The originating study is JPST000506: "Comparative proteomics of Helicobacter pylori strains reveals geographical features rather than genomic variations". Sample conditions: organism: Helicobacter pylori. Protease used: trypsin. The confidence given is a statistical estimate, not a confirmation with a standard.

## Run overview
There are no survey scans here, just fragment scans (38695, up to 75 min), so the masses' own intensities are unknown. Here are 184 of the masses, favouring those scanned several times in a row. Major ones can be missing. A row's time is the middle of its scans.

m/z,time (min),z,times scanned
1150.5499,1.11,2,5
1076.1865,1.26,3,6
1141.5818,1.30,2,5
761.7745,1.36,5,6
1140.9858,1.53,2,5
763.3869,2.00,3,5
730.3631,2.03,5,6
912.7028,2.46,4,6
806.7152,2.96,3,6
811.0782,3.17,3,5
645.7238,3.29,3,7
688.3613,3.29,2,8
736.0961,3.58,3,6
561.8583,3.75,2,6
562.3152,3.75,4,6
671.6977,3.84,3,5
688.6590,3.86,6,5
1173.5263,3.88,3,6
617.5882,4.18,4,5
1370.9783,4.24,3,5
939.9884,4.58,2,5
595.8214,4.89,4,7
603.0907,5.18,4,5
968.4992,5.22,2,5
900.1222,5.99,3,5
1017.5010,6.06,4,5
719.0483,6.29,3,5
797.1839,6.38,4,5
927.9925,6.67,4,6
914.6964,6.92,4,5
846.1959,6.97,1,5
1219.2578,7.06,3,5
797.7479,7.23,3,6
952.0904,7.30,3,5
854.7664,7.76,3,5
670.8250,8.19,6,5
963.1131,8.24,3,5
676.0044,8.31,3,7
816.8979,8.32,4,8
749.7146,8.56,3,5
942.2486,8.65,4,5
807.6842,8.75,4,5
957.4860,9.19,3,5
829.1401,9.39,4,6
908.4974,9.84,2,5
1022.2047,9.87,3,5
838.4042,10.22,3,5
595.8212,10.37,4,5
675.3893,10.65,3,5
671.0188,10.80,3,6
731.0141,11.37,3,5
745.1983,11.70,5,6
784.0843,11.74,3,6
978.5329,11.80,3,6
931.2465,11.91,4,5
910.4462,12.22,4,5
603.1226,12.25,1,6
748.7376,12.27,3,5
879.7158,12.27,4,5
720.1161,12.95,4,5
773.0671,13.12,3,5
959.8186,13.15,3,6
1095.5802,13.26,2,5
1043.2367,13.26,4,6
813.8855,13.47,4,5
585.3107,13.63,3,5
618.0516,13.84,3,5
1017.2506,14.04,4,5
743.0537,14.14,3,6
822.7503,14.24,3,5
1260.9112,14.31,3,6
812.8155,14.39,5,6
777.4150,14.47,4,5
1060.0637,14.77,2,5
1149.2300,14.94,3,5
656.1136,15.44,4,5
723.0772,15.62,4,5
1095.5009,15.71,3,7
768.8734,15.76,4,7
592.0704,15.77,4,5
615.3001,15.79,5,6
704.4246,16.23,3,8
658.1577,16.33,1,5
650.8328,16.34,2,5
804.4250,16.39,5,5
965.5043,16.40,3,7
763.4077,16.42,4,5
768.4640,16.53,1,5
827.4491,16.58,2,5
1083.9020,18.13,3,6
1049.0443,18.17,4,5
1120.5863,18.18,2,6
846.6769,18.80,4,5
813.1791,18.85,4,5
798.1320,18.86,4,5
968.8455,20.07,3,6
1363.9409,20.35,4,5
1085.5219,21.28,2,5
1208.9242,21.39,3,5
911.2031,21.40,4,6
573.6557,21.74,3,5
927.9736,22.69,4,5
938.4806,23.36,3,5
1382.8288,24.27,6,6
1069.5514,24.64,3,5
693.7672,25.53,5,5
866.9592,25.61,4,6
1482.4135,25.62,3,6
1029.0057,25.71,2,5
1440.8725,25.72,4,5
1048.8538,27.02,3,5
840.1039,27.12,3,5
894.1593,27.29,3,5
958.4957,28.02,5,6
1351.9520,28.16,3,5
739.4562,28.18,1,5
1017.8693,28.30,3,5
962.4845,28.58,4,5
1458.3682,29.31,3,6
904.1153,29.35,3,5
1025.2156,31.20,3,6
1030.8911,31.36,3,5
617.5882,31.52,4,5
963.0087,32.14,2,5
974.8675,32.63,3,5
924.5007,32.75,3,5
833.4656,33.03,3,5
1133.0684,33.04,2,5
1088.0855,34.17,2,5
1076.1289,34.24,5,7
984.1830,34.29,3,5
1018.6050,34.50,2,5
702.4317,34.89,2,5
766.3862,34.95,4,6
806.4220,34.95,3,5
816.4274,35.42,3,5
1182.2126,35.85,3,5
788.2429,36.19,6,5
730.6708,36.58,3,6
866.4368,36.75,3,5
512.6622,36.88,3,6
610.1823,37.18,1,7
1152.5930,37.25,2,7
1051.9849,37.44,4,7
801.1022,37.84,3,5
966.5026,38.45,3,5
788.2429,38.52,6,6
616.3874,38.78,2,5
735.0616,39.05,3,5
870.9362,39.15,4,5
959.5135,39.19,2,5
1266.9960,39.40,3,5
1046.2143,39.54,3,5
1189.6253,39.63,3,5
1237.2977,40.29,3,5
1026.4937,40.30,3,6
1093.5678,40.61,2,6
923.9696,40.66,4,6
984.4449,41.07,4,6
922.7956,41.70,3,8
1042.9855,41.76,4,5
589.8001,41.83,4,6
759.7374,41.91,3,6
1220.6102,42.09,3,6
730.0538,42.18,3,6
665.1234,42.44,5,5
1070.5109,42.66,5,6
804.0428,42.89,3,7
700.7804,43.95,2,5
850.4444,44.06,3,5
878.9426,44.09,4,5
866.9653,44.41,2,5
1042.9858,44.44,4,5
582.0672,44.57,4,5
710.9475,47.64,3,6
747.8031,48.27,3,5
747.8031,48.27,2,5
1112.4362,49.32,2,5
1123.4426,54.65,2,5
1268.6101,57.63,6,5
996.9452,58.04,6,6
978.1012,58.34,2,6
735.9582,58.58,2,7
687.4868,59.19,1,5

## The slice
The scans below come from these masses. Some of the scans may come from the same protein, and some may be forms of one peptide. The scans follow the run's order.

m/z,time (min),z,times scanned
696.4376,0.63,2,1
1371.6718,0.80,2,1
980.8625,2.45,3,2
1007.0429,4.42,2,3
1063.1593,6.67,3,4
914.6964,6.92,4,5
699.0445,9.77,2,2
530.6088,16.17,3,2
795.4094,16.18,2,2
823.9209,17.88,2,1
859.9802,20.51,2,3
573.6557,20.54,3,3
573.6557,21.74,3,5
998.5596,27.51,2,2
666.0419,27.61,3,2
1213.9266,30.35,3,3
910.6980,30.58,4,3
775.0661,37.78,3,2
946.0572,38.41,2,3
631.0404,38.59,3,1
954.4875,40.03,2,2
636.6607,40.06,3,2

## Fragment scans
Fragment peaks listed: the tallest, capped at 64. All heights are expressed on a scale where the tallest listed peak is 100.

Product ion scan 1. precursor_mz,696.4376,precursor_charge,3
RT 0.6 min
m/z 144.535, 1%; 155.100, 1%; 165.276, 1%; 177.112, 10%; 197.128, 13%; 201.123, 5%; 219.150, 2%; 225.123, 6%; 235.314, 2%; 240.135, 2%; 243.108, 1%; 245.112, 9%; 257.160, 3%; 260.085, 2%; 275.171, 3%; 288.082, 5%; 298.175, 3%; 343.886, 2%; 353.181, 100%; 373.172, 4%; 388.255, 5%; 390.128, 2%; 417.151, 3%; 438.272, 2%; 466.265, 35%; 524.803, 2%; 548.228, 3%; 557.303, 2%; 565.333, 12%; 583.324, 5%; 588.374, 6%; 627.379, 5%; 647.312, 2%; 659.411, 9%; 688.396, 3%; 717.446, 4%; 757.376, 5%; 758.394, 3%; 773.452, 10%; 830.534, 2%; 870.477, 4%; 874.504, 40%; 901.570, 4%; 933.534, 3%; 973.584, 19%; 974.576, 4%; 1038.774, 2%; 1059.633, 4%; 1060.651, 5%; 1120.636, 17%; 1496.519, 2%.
Interpreted peaks: nothing assigned
Best match: no reliable match

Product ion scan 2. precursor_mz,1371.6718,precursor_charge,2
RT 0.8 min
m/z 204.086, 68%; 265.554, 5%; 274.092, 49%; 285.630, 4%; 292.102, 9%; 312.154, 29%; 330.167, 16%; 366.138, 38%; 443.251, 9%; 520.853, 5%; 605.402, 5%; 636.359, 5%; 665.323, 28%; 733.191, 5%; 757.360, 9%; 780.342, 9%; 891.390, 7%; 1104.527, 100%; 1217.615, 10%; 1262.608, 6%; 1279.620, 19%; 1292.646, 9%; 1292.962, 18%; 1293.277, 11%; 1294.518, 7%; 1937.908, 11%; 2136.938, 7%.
Interpreted peaks: {"312.154": "b3-H2O+", "330.167": "b3+", "443.251": "b4+", "665.323": "y6+", "780.342": "y7+", "891.390": "y8-NH3+", "1104.527": "y10+", "1217.615": "y11+"}
Best match: DTLIYPYSFYVYLPVQN(deam)GENFAK (0.90)
Source protein: Succinyldiaminopimelate transaminase (F7218_07455, A0A7K1P1V2)

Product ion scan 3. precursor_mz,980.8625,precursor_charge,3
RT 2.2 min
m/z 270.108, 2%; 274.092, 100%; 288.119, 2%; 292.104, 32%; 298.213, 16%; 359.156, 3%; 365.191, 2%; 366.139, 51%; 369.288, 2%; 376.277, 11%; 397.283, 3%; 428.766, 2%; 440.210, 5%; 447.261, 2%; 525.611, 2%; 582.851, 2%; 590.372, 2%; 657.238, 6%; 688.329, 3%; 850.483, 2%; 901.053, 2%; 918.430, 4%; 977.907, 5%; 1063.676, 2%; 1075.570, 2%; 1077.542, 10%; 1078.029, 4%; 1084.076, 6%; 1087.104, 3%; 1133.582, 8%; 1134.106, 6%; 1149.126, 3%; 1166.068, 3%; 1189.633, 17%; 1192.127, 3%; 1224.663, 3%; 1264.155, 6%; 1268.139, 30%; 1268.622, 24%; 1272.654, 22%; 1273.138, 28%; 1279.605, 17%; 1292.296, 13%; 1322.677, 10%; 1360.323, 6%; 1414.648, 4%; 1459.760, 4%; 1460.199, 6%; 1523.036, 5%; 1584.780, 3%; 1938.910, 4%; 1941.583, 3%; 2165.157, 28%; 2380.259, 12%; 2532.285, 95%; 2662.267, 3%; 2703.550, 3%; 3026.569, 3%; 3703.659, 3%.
Interpreted peaks: {"298.213": "b3+", "369.288": "a4+", "397.283": "b4+", "1272.654": "y21++", "2165.157": "y18+"}
Best match: LALVYDTPLLEKPLEIIETYRENHA (0.60)
Source protein: Succinyldiaminopimelate transaminase (F7218_07455, A0A7K1P1V2), if the peptide is right

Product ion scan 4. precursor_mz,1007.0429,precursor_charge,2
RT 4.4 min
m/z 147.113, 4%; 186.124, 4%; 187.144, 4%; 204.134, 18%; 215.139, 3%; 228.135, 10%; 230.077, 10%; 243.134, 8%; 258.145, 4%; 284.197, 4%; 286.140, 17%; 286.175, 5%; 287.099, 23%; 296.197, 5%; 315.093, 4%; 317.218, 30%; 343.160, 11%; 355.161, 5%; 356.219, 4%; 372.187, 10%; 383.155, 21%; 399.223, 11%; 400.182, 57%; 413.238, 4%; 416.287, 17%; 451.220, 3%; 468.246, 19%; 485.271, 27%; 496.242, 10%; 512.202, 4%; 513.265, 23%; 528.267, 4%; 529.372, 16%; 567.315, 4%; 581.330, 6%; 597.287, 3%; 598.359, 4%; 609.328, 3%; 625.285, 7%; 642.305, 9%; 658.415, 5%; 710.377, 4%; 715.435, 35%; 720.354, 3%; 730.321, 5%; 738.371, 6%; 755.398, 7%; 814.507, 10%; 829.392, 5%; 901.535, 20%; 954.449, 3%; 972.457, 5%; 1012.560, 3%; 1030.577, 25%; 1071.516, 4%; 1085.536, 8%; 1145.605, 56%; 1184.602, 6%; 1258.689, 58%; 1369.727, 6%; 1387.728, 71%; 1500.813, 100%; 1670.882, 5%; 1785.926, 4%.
Interpreted peaks: {"147.113": "y1+", "186.124": "y2-H2O+", "204.134": "y2+", "215.139": "int. LE-CO", "228.135": "b2+", "230.077": "int. ND", "243.134": "int. LE", "284.197": "int. GIL", "286.140": "int. DGI", "287.099": "int. NDG", "317.218": "y3+", "343.160": "b3+", "356.219": "int. ILE", "372.187": "a4+", "383.155": "b4-NH3+", "399.223": "int. DGIL", "400.182": "b4+", "413.238": "int. GILE", "416.287": "y4+", "485.271": "a5+", "496.242": "b5-NH3+", "513.265": "b5+", "529.372": "y5+", "609.328": "b6-NH3+", "658.415": "y6+", "715.435": "y7+", "738.371": "b7-NH3+", "755.398": "b7+", "814.507": "y8+", "901.535": "y9+", "1012.560": "y10-H2O+", "1030.577": "y10+", "1145.605": "y11+", "1258.689": "y12+", "1369.727": "y13-H2O+", "1387.728": "y13+", "1500.813": "y14+"}
Best match: INDGILELDESVGELVLGK (0.99)
Source protein: Phenylalanine--tRNA ligase beta subunit (pheT, Q9ZKF8)

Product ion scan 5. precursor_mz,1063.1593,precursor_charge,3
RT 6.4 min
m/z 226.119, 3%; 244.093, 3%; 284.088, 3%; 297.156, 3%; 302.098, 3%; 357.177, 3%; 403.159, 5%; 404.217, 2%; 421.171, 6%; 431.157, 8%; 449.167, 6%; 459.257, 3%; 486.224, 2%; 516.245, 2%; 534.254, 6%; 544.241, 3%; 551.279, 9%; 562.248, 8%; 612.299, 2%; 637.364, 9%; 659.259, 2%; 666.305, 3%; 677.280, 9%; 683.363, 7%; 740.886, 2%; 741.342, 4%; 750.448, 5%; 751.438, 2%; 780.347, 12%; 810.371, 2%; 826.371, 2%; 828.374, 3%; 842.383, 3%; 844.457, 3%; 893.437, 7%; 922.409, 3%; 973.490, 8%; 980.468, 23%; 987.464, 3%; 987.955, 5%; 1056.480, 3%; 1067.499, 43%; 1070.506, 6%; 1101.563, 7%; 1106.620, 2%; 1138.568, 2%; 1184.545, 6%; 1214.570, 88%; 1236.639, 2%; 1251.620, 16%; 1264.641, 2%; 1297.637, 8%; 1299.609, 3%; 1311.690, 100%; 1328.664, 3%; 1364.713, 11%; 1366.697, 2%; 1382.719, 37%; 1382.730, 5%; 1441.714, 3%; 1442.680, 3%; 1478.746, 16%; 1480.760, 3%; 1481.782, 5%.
Interpreted peaks: {"244.093": "int. EN", "284.088": "b3-H2O+", "302.098": "b3+", "357.177": "int. LEN", "404.217": "y3+", "421.171": "a4+", "431.157": "b4-H2O+", "449.167": "b4+", "516.245": "b9++", "534.254": "y9++", "544.241": "b5-H2O+", "551.279": "y4+", "562.248": "b5+", "612.299": "int. PKEQE", "659.259": "b6-H2O+", "666.305": "y5+", "677.280": "b6+", "741.342": "int. PKEQEE", "780.347": "y6+", "893.437": "y7+", "922.409": "b16-NH3++", "980.468": "y8+", "987.464": "b17++", "1067.499": "y9+", "1070.506": "y18-NH3++", "1214.570": "y10+", "1441.714": "y12+"}
Best match: EGDFIDPKEQEESLENIFSSLNDFQEK (0.99)
Source protein: TonB C-terminal domain-containing protein (EC574_07625, A0A438ZE24)
Probably mixed in: NIPQALIDQLEEGGILVAPIQENNEQVIK (3+), giving b6+ 637.364, b7+ 750.448, y7+ 844.457, y8+ 973.490, b10+ 1106.620, y11+ 1311.690, b12+ 1364.713, y12+ 1382.730, b14+ 1478.746

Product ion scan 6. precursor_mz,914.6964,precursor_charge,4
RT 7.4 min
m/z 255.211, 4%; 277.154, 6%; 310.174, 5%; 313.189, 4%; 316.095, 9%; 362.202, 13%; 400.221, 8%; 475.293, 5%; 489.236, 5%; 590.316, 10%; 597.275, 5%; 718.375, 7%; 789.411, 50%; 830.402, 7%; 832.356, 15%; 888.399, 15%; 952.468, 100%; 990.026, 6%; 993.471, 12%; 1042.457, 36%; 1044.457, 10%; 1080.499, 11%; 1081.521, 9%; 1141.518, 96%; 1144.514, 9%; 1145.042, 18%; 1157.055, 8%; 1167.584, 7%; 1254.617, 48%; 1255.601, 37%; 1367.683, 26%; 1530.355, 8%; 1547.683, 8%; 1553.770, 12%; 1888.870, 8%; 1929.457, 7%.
Interpreted peaks: {"277.154": "b2+", "362.202": "y3+", "400.221": "int. QIGT", "475.293": "y4+", "489.236": "b4+", "590.316": "y5+", "718.375": "y6+", "789.411": "y7+", "952.468": "y8+", "1157.055": "b23-NH3++"}
Best match: IYDPSAGTGTLLM(ox)ALAHQIGTDSC(cam)TLYAQDISQK (0.60)
Source protein: site-specific DNA-methyltransferase (adenine-specific) (HGK51_02230, A0ABD7CBD6), if the peptide is right

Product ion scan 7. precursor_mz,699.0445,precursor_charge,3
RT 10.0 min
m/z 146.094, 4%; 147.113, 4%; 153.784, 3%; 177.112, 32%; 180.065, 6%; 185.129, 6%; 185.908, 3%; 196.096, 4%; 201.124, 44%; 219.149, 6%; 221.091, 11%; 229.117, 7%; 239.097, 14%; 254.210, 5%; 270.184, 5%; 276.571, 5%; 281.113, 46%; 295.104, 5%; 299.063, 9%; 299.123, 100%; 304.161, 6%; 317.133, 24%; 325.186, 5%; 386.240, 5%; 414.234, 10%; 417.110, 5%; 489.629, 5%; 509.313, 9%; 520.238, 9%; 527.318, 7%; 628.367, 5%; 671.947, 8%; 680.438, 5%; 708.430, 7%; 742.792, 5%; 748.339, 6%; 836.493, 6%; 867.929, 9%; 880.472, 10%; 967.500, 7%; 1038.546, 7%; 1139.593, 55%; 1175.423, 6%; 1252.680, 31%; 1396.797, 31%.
Interpreted peaks: nothing assigned
Best match: no peptide assigned

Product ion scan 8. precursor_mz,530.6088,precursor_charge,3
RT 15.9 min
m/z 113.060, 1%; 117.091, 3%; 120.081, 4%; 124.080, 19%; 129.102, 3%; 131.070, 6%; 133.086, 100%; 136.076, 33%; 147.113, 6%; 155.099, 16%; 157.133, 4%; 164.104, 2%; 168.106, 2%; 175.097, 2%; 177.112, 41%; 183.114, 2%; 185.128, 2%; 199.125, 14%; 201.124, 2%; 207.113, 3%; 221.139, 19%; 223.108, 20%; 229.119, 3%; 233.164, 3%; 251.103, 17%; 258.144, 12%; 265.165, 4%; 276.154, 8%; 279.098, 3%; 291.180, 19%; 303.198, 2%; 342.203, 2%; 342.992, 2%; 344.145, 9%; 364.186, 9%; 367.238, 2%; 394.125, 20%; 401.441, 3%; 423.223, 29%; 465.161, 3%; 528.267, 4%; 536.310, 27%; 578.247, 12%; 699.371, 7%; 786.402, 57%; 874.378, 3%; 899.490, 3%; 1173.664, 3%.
Interpreted peaks: {"120.081": "imm. F", "129.102": "y1-H2O+", "136.076": "imm. Y", "147.113": "y1+", "157.133": "a2+", "185.128": "b2+", "258.144": "y2-H2O+", "276.154": "y2+", "342.203": "int. DLL", "344.145": "int. DDL", "364.186": "int. LSY", "394.125": "int. YDD", "423.223": "y3+", "465.161": "int. AYDD", "536.310": "y4+", "578.247": "b5+", "699.371": "y5+", "786.402": "y6+", "899.490": "y7+"}
Best match: LAYDDLLSYLFEK (0.99)
Source protein: site-specific DNA-methyltransferase (adenine-specific) (HGK51_02230, A0ABD7CBD6)

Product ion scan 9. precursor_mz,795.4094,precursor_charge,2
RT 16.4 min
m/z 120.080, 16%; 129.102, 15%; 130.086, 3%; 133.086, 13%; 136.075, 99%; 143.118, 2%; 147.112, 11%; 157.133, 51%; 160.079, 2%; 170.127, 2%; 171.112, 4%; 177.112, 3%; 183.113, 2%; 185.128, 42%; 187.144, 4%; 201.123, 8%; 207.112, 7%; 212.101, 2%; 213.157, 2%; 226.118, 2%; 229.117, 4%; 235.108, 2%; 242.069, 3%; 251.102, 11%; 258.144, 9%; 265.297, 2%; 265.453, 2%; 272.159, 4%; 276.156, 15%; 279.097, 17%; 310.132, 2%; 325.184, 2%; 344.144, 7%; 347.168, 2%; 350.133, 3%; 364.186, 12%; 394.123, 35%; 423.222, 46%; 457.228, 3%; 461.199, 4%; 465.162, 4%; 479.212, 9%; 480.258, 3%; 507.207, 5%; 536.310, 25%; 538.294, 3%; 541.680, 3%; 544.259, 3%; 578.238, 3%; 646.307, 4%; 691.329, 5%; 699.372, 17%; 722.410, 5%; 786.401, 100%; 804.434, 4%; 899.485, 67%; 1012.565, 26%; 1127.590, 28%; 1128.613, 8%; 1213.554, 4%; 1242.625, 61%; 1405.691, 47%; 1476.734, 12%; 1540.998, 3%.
The same neutral mass as scan 8, at another charge. Recurring here: scan 8's b5+, y1+, y2+, y3+, y4+, y5+, y6+ and y7+.
Interpreted peaks: {"120.080": "imm. F", "129.102": "y1-H2O+", "130.086": "y1-NH3+", "136.075": "imm. Y", "147.112": "y1+", "157.133": "a2+", "183.113": "int. LS-H2O", "185.128": "b2+", "201.123": "int. LS", "207.112": "int. AY-CO", "229.117": "int. DL", "235.108": "int. AY", "251.102": "int. SY", "258.144": "y2-H2O+", "276.156": "y2+", "279.097": "int. YD", "344.144": "int. DDL", "350.133": "int. AYD", "364.186": "int. LSY", "394.123": "int. YDD", "423.222": "y3+", "457.228": "int. DDLL", "465.162": "int. AYDD", "507.207": "int. YDDL", "536.310": "y4+", "578.238": "b5+", "691.329": "b6+", "699.372": "y5+", "786.401": "y6+", "899.485": "y7+", "1012.565": "y8+", "1127.590": "y9+", "1242.625": "y10+", "1405.691": "y11+", "1476.734": "y12+"}
Best match: LAYDDLLSYLFEK (0.99)
Source protein: site-specific DNA-methyltransferase (adenine-specific) (HGK51_02230, A0ABD7CBD6)

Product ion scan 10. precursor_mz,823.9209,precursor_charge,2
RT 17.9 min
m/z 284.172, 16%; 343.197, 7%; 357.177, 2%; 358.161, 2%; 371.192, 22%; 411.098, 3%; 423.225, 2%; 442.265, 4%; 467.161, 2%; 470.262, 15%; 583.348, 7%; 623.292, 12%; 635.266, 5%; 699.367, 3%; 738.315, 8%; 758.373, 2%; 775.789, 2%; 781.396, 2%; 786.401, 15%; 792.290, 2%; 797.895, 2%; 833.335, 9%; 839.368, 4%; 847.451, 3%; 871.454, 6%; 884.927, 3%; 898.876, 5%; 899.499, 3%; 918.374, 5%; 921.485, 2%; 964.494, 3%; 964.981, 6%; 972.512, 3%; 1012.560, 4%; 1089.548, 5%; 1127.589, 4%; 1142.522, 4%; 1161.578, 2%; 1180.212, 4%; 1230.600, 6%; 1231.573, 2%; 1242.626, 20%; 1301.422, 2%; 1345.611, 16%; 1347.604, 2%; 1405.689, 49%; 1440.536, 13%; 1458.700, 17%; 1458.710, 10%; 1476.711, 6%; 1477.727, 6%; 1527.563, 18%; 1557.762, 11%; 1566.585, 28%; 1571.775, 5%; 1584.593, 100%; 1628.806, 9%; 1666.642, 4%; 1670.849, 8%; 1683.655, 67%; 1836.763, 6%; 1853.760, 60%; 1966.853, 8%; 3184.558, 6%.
Compared with scan 8, this peptide measures about 57.02 Da heavier. The peaks in common include scan 8's y3+, y5+, y6+ and y7+. Moved by the same mass: that scan's b5+ to 635.266.
Interpreted peaks: {"423.225": "y3+", "635.266": "b5+", "699.367": "y5+", "786.401": "y6+", "899.499": "y7+", "1012.560": "y8+", "1127.589": "y9+", "1242.626": "y10+", "1405.689": "y11+", "1458.710": "y12-H2O+", "1476.711": "y12+"}
Best match: (cam)-LAYDDLLSYLFEK (0.85)
Source protein: site-specific DNA-methyltransferase (adenine-specific) (HGK51_02230, A0ABD7CBD6)

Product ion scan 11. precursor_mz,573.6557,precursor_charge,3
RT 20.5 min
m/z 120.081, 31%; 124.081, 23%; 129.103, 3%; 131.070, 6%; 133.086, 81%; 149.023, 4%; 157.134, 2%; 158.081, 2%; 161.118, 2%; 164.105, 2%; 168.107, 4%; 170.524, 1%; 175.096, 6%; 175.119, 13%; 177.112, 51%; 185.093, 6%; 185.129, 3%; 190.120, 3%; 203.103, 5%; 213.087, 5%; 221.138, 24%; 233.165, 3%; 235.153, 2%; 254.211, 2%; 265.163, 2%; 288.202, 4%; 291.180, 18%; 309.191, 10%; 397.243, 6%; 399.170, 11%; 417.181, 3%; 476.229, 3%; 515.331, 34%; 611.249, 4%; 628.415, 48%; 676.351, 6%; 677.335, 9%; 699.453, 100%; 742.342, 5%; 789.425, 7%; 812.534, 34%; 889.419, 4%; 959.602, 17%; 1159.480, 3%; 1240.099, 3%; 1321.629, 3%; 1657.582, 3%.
Interpreted peaks: {"120.081": "imm. F", "157.134": "int. IA-CO", "175.119": "y1+", "185.093": "int. PS", "185.129": "int. IA", "203.103": "a2+", "213.087": "b2-H2O+", "288.202": "y2+", "417.181": "int. TPSM", "515.331": "y4+", "628.415": "y5+", "677.335": "int. PSMTLF", "699.453": "y6+", "742.342": "b7-H2O+", "812.534": "y7+", "889.419": "b8-H2O+", "959.602": "y8+"}
Best match: ETPSMTLFIALNLIR (0.99)
Source protein: Fumarate reductase iron-sulfur subunit (frdB, O06914)

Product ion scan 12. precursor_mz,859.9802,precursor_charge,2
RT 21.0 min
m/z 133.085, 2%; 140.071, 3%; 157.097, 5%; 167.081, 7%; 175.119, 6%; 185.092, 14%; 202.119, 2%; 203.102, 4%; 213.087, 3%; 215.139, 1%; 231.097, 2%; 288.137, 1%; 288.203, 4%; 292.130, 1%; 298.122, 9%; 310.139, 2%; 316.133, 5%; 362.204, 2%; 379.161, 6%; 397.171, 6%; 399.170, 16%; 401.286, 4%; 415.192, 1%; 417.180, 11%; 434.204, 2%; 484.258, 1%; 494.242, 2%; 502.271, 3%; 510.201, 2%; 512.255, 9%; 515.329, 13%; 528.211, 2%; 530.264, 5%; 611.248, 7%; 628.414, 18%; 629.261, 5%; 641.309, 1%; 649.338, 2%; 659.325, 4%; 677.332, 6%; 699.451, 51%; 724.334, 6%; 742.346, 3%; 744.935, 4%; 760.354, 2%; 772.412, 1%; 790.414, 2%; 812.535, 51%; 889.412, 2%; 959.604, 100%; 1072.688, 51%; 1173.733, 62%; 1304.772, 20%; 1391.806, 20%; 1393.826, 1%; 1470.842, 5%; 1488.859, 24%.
Same neutral mass as scan 11, in a different charge state and at about the same time. The peaks in common include scan 11's y1+, y2+, y4+, y5+, y6+, y7+ and y8+.
Interpreted peaks: {"157.097": "int. PS-CO", "167.081": "int. PS-H2O", "175.119": "y1+", "185.092": "int. PS", "203.102": "a2+", "213.087": "b2-H2O+", "215.139": "int. TL", "231.097": "b2+", "288.203": "y2+", "298.122": "int. PSM-H2O", "310.139": "b3-H2O+", "316.133": "int. PSM", "397.171": "b4-H2O+", "401.286": "y3+", "417.180": "int. TPSM", "515.329": "y4+", "528.211": "b5-H2O+", "530.264": "int. PSMTL", "628.414": "y5+", "629.261": "b6-H2O+", "677.332": "int. PSMTLF", "699.451": "y6+", "742.346": "b7-H2O+", "744.935": "y13++", "760.354": "b7+", "812.535": "y7+", "889.412": "b8-H2O+", "959.604": "y8+", "1072.688": "y9+", "1173.733": "y10+", "1304.772": "y11+", "1391.806": "y12+", "1470.842": "y13-H2O+", "1488.859": "y13+"}
Best match: ETPSMTLFIALNLIR (0.99)
Source protein: Fumarate reductase iron-sulfur subunit (frdB, O06914)

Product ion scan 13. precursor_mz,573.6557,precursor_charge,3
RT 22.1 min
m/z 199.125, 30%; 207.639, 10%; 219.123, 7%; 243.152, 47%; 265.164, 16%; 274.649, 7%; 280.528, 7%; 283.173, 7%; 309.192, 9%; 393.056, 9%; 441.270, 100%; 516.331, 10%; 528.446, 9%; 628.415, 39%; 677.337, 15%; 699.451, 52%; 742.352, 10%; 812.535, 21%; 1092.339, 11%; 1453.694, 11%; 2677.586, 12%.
Same precursor as scan 11, but 2 min later. Shared peaks include scan 11's y5+, y6+ and y7+.
Interpreted peaks: {"628.415": "y5+", "677.337": "int. PSMTLF", "699.451": "y6+", "742.352": "b7-H2O+", "812.535": "y7+"}
Best match: ETPSMTLFIALNLIR (0.60)
Source protein: Fumarate reductase iron-sulfur subunit (frdB, O06914), if the peptide is right

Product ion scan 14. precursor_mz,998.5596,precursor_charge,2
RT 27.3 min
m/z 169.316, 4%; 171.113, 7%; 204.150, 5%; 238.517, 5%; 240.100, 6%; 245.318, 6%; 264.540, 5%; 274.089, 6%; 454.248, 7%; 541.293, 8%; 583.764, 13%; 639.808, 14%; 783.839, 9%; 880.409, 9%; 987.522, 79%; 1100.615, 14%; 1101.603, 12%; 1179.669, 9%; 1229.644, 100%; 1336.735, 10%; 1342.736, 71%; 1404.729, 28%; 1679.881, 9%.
Interpreted peaks: {"171.113": "b2+", "541.293": "b5+", "987.522": "y8+", "1100.615": "y9+", "1229.644": "y10+", "1342.736": "y11+"}
Best match: LGLEQLIEISNQLEQLR (0.90)
Source protein: Plasmid mobilization relaxosome protein MobC (F7218_07910, A0A1Q9G538)

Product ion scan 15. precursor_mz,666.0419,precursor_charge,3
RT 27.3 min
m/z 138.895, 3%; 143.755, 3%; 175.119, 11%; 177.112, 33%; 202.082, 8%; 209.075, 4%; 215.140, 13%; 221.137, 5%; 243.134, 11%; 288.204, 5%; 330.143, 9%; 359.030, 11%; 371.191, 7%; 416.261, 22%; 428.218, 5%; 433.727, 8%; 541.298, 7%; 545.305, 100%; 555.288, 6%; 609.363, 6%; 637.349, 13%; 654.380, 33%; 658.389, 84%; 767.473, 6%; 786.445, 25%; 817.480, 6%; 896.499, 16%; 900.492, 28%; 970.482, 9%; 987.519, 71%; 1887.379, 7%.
Interpreted peaks: {"175.119": "y1+", "202.082": "int. SN", "215.140": "int. LE-CO", "243.134": "int. LE", "288.204": "y2+", "330.143": "int. SNQ", "371.191": "int. LEQ", "416.261": "y3+", "541.298": "b5+", "545.305": "y4+", "637.349": "b6-NH3+", "654.380": "b6+", "658.389": "y5+", "767.473": "b7+", "786.445": "y6+", "896.499": "b8+", "900.492": "y7+", "970.482": "y8-NH3+", "987.519": "y8+"}
Best match: LGLEQLIEISNQLEQLR (0.99)
Source protein: Plasmid mobilization relaxosome protein MobC (F7218_07910, A0A1Q9G538)

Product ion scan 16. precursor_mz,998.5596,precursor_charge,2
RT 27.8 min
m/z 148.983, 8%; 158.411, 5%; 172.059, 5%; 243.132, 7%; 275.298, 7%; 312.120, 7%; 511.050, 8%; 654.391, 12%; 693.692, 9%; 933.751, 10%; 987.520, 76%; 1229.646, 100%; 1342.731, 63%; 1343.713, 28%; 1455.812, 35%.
Same precursor as scan 14. Recurring here: scan 14's y8+, y10+ and y11+.
Interpreted peaks: {"243.132": "int. LE", "987.520": "y8+", "1229.646": "y10+", "1342.731": "y11+", "1455.812": "y12+"}
Best match: LGLEQLIEISNQLEQLR (0.90)
Source protein: Plasmid mobilization relaxosome protein MobC (F7218_07910, A0A1Q9G538)

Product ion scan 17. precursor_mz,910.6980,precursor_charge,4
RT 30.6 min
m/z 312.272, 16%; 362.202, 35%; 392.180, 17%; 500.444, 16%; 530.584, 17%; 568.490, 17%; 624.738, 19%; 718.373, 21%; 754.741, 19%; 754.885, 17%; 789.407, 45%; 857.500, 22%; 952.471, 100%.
Interpreted peaks: {"362.202": "y3+", "392.180": "b3+", "718.373": "y6+", "789.407": "y7+", "952.471": "y8+"}
Best match: IYDPSAGTGTLLMALAHQIGTDSC(cam)TLYAQDISQK (0.60)
Source protein: site-specific DNA-methyltransferase (adenine-specific) (HGK51_02230, A0ABD7CBD6), if the peptide is right

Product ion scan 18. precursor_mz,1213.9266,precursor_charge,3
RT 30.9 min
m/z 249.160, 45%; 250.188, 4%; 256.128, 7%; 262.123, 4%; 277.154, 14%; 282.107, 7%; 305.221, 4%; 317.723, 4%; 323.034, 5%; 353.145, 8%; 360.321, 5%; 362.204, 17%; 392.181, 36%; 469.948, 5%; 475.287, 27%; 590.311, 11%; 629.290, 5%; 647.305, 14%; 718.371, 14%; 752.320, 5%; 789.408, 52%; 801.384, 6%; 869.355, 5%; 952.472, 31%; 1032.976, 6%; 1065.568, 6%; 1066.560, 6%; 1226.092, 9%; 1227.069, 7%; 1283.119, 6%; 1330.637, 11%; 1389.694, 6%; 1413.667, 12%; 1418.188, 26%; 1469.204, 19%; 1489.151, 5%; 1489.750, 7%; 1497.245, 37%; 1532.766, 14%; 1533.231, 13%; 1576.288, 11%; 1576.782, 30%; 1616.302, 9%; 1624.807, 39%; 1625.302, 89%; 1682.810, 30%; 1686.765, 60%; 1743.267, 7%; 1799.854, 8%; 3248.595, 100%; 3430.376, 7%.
Interpreted peaks: {"249.160": "a2+", "256.128": "int. PSA", "277.154": "b2+", "362.204": "y3+", "392.181": "b3+", "475.287": "y4+", "590.311": "y5+", "629.290": "b6-H2O+", "647.305": "b6+", "718.371": "y6+", "789.408": "y7+", "952.472": "y8+", "1032.976": "y18++", "1065.568": "y9+", "1226.092": "y22++", "1330.637": "y24-NH3++", "1389.694": "y25++", "1413.667": "y12+", "1418.188": "y26++", "1497.245": "y28++", "1532.766": "y29++", "1576.288": "y30++", "1576.782": "y30++ iso1", "1616.302": "y31-NH3++", "1624.807": "y31++", "1625.302": "y31++ iso1", "1686.765": "y15+", "1799.854": "y16+", "3248.595": "y31+"}
Best match: IYDPSAGTGTLLMALAHQIGTDSC(cam)TLYAQDISQK (0.99)
Source protein: site-specific DNA-methyltransferase (adenine-specific) (HGK51_02230, A0ABD7CBD6)

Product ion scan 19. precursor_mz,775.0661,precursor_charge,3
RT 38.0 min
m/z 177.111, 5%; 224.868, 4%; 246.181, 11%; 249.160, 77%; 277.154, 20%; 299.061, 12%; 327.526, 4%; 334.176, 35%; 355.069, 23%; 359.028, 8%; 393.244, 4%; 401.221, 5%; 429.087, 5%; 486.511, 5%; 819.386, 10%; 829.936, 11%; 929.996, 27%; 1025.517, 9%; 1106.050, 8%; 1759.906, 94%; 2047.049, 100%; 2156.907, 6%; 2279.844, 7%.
Interpreted peaks: {"246.181": "y2+", "249.160": "a2+", "277.154": "b2+", "334.176": "b3+", "393.244": "y3+", "829.936": "y13++", "929.996": "y15++", "1759.906": "y14+", "2047.049": "y17+"}
Best match: LYGMVTLDQIH(cam)EIMQTFVK (0.25); LYGMVTLDQIHE(cam)IMQTFVK (0.05)
The doubt is over which residue is modified.
Source protein: 3-dehydroquinate dehydratase (aroQ, Q48255), if the peptide is right

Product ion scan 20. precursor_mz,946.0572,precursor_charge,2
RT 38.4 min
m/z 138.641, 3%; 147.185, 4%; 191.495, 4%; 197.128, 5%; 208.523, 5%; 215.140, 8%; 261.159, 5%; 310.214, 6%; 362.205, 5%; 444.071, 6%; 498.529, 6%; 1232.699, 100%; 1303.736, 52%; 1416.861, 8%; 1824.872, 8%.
Interpreted peaks: {"197.128": "b2-H2O+", "215.140": "b2+", "261.159": "int. LF", "310.214": "b3-H2O+", "362.205": "int. TLF", "1232.699": "y11+", "1303.736": "y12+"}
Best match: ITLFLAPSIALLSQTFR (0.60)
Source protein: DEAD/DEAH box helicase (EC574_01380, A0A438ZMB3), if the peptide is right

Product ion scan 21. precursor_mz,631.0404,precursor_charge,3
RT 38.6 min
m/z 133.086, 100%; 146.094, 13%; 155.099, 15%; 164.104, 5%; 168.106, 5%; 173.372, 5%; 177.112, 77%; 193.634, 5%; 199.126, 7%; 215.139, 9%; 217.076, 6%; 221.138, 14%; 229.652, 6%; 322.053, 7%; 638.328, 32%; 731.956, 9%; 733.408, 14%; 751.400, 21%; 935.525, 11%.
Interpreted peaks: {"215.139": "b2+", "638.328": "y5+", "733.408": "y6-H2O+", "751.400": "y6+", "935.525": "y8+"}
Best match: ITLFLAPSIALLSQTFR (0.90)
Source protein: DEAD/DEAH box helicase (EC574_01380, A0A438ZMB3)

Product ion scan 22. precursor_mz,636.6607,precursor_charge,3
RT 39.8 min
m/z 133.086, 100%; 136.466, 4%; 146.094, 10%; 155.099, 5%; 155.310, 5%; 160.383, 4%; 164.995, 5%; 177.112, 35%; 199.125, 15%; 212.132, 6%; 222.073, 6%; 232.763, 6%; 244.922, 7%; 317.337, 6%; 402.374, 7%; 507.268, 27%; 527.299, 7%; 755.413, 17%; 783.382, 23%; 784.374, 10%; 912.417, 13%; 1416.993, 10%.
Interpreted peaks: {"507.268": "y4+", "527.299": "int. LHLY", "755.413": "b6+", "783.382": "y6+", "912.417": "y7+"}
Best match: DLLHLYLQEFEANFR (0.90)
Source protein: Exonuclease (NCTC13094_00306, A0A377RM10)

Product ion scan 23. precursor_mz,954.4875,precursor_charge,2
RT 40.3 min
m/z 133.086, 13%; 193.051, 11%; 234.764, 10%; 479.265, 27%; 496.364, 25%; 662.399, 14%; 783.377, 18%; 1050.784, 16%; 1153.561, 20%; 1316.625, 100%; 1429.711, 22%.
Interpreted peaks: {"479.265": "b4+", "783.377": "y6+", "1153.561": "y9+", "1316.625": "y10+", "1429.711": "y11+"}
Best match: DLLHLYLQEFEANFR (0.90)
Source protein: Exonuclease (NCTC13094_00306, A0A377RM10)

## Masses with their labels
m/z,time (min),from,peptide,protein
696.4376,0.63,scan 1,not assigned,-
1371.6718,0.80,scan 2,DTLIYPYSFYVYLPVQN(deam)GENFAK,Succinyldiaminopimelate transaminase (A0A7K1P1V2)
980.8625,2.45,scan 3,LALVYDTPLLEKPLEIIETYRENHA (uncertain),"Succinyldiaminopimelate transaminase (A0A7K1P1V2), if the peptide is right"
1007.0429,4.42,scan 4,INDGILELDESVGELVLGK,pheT
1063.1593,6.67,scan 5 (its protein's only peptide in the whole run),EGDFIDPKEQEESLENIFSSLNDFQEK,TonB C-terminal domain-containing protein (A0A438ZE24) (rests on one peptide)
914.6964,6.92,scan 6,IYDPSAGTGTLLM(ox)ALAHQIGTDSC(cam)TLYAQDISQK (uncertain),"site-specific DNA-methyltransferase (adenine-specific) (A0ABD7CBD6), if the peptide is right"
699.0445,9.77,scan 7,not assigned,-
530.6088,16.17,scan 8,LAYDDLLSYLFEK,site-specific DNA-methyltransferase (adenine-specific) (A0ABD7CBD6)
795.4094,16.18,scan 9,LAYDDLLSYLFEK,site-specific DNA-methyltransferase (adenine-specific) (A0ABD7CBD6)
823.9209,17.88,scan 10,(cam)-LAYDDLLSYLFEK,site-specific DNA-methyltransferase (adenine-specific) (A0ABD7CBD6)
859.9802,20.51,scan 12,ETPSMTLFIALNLIR,frdB
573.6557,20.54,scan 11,ETPSMTLFIALNLIR,frdB
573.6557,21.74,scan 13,ETPSMTLFIALNLIR (uncertain),"frdB, if the peptide is right"
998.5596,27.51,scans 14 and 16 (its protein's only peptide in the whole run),LGLEQLIEISNQLEQLR,Plasmid mobilization relaxosome protein MobC (A0A1Q9G538) (rests on one peptide)
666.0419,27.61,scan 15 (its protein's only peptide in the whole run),LGLEQLIEISNQLEQLR,Plasmid mobilization relaxosome protein MobC (A0A1Q9G538) (rests on one peptide)
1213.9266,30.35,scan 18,IYDPSAGTGTLLMALAHQIGTDSC(cam)TLYAQDISQK,site-specific DNA-methyltransferase (adenine-specific) (A0ABD7CBD6)
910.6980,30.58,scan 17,IYDPSAGTGTLLMALAHQIGTDSC(cam)TLYAQDISQK (uncertain),"site-specific DNA-methyltransferase (adenine-specific) (A0ABD7CBD6), if the peptide is right"
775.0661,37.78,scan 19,LYGMVTLDQIH(cam)EIMQTFVK (only a guess),"aroQ, if the peptide is right"
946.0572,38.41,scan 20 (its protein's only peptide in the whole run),ITLFLAPSIALLSQTFR (uncertain),"DEAD/DEAH box helicase (A0A438ZMB3), if the peptide is right (rests on one peptide)"
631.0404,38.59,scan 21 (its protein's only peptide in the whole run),ITLFLAPSIALLSQTFR,DEAD/DEAH box helicase (A0A438ZMB3) (rests on one peptide)
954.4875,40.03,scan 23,DLLHLYLQEFEANFR,Exonuclease (A0A377RM10)
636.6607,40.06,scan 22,DLLHLYLQEFEANFR,Exonuclease (A0A377RM10)

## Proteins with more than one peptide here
- Scans 8, 9, 10 and 18: 2 peptides of site-specific DNA-methyltransferase (adenine-specific) (HGK51_02230, A0ABD7CBD6). These scans cover residues 91-103 and 233-266 of its 543 residues. Scans 6 and 17 may belong here too.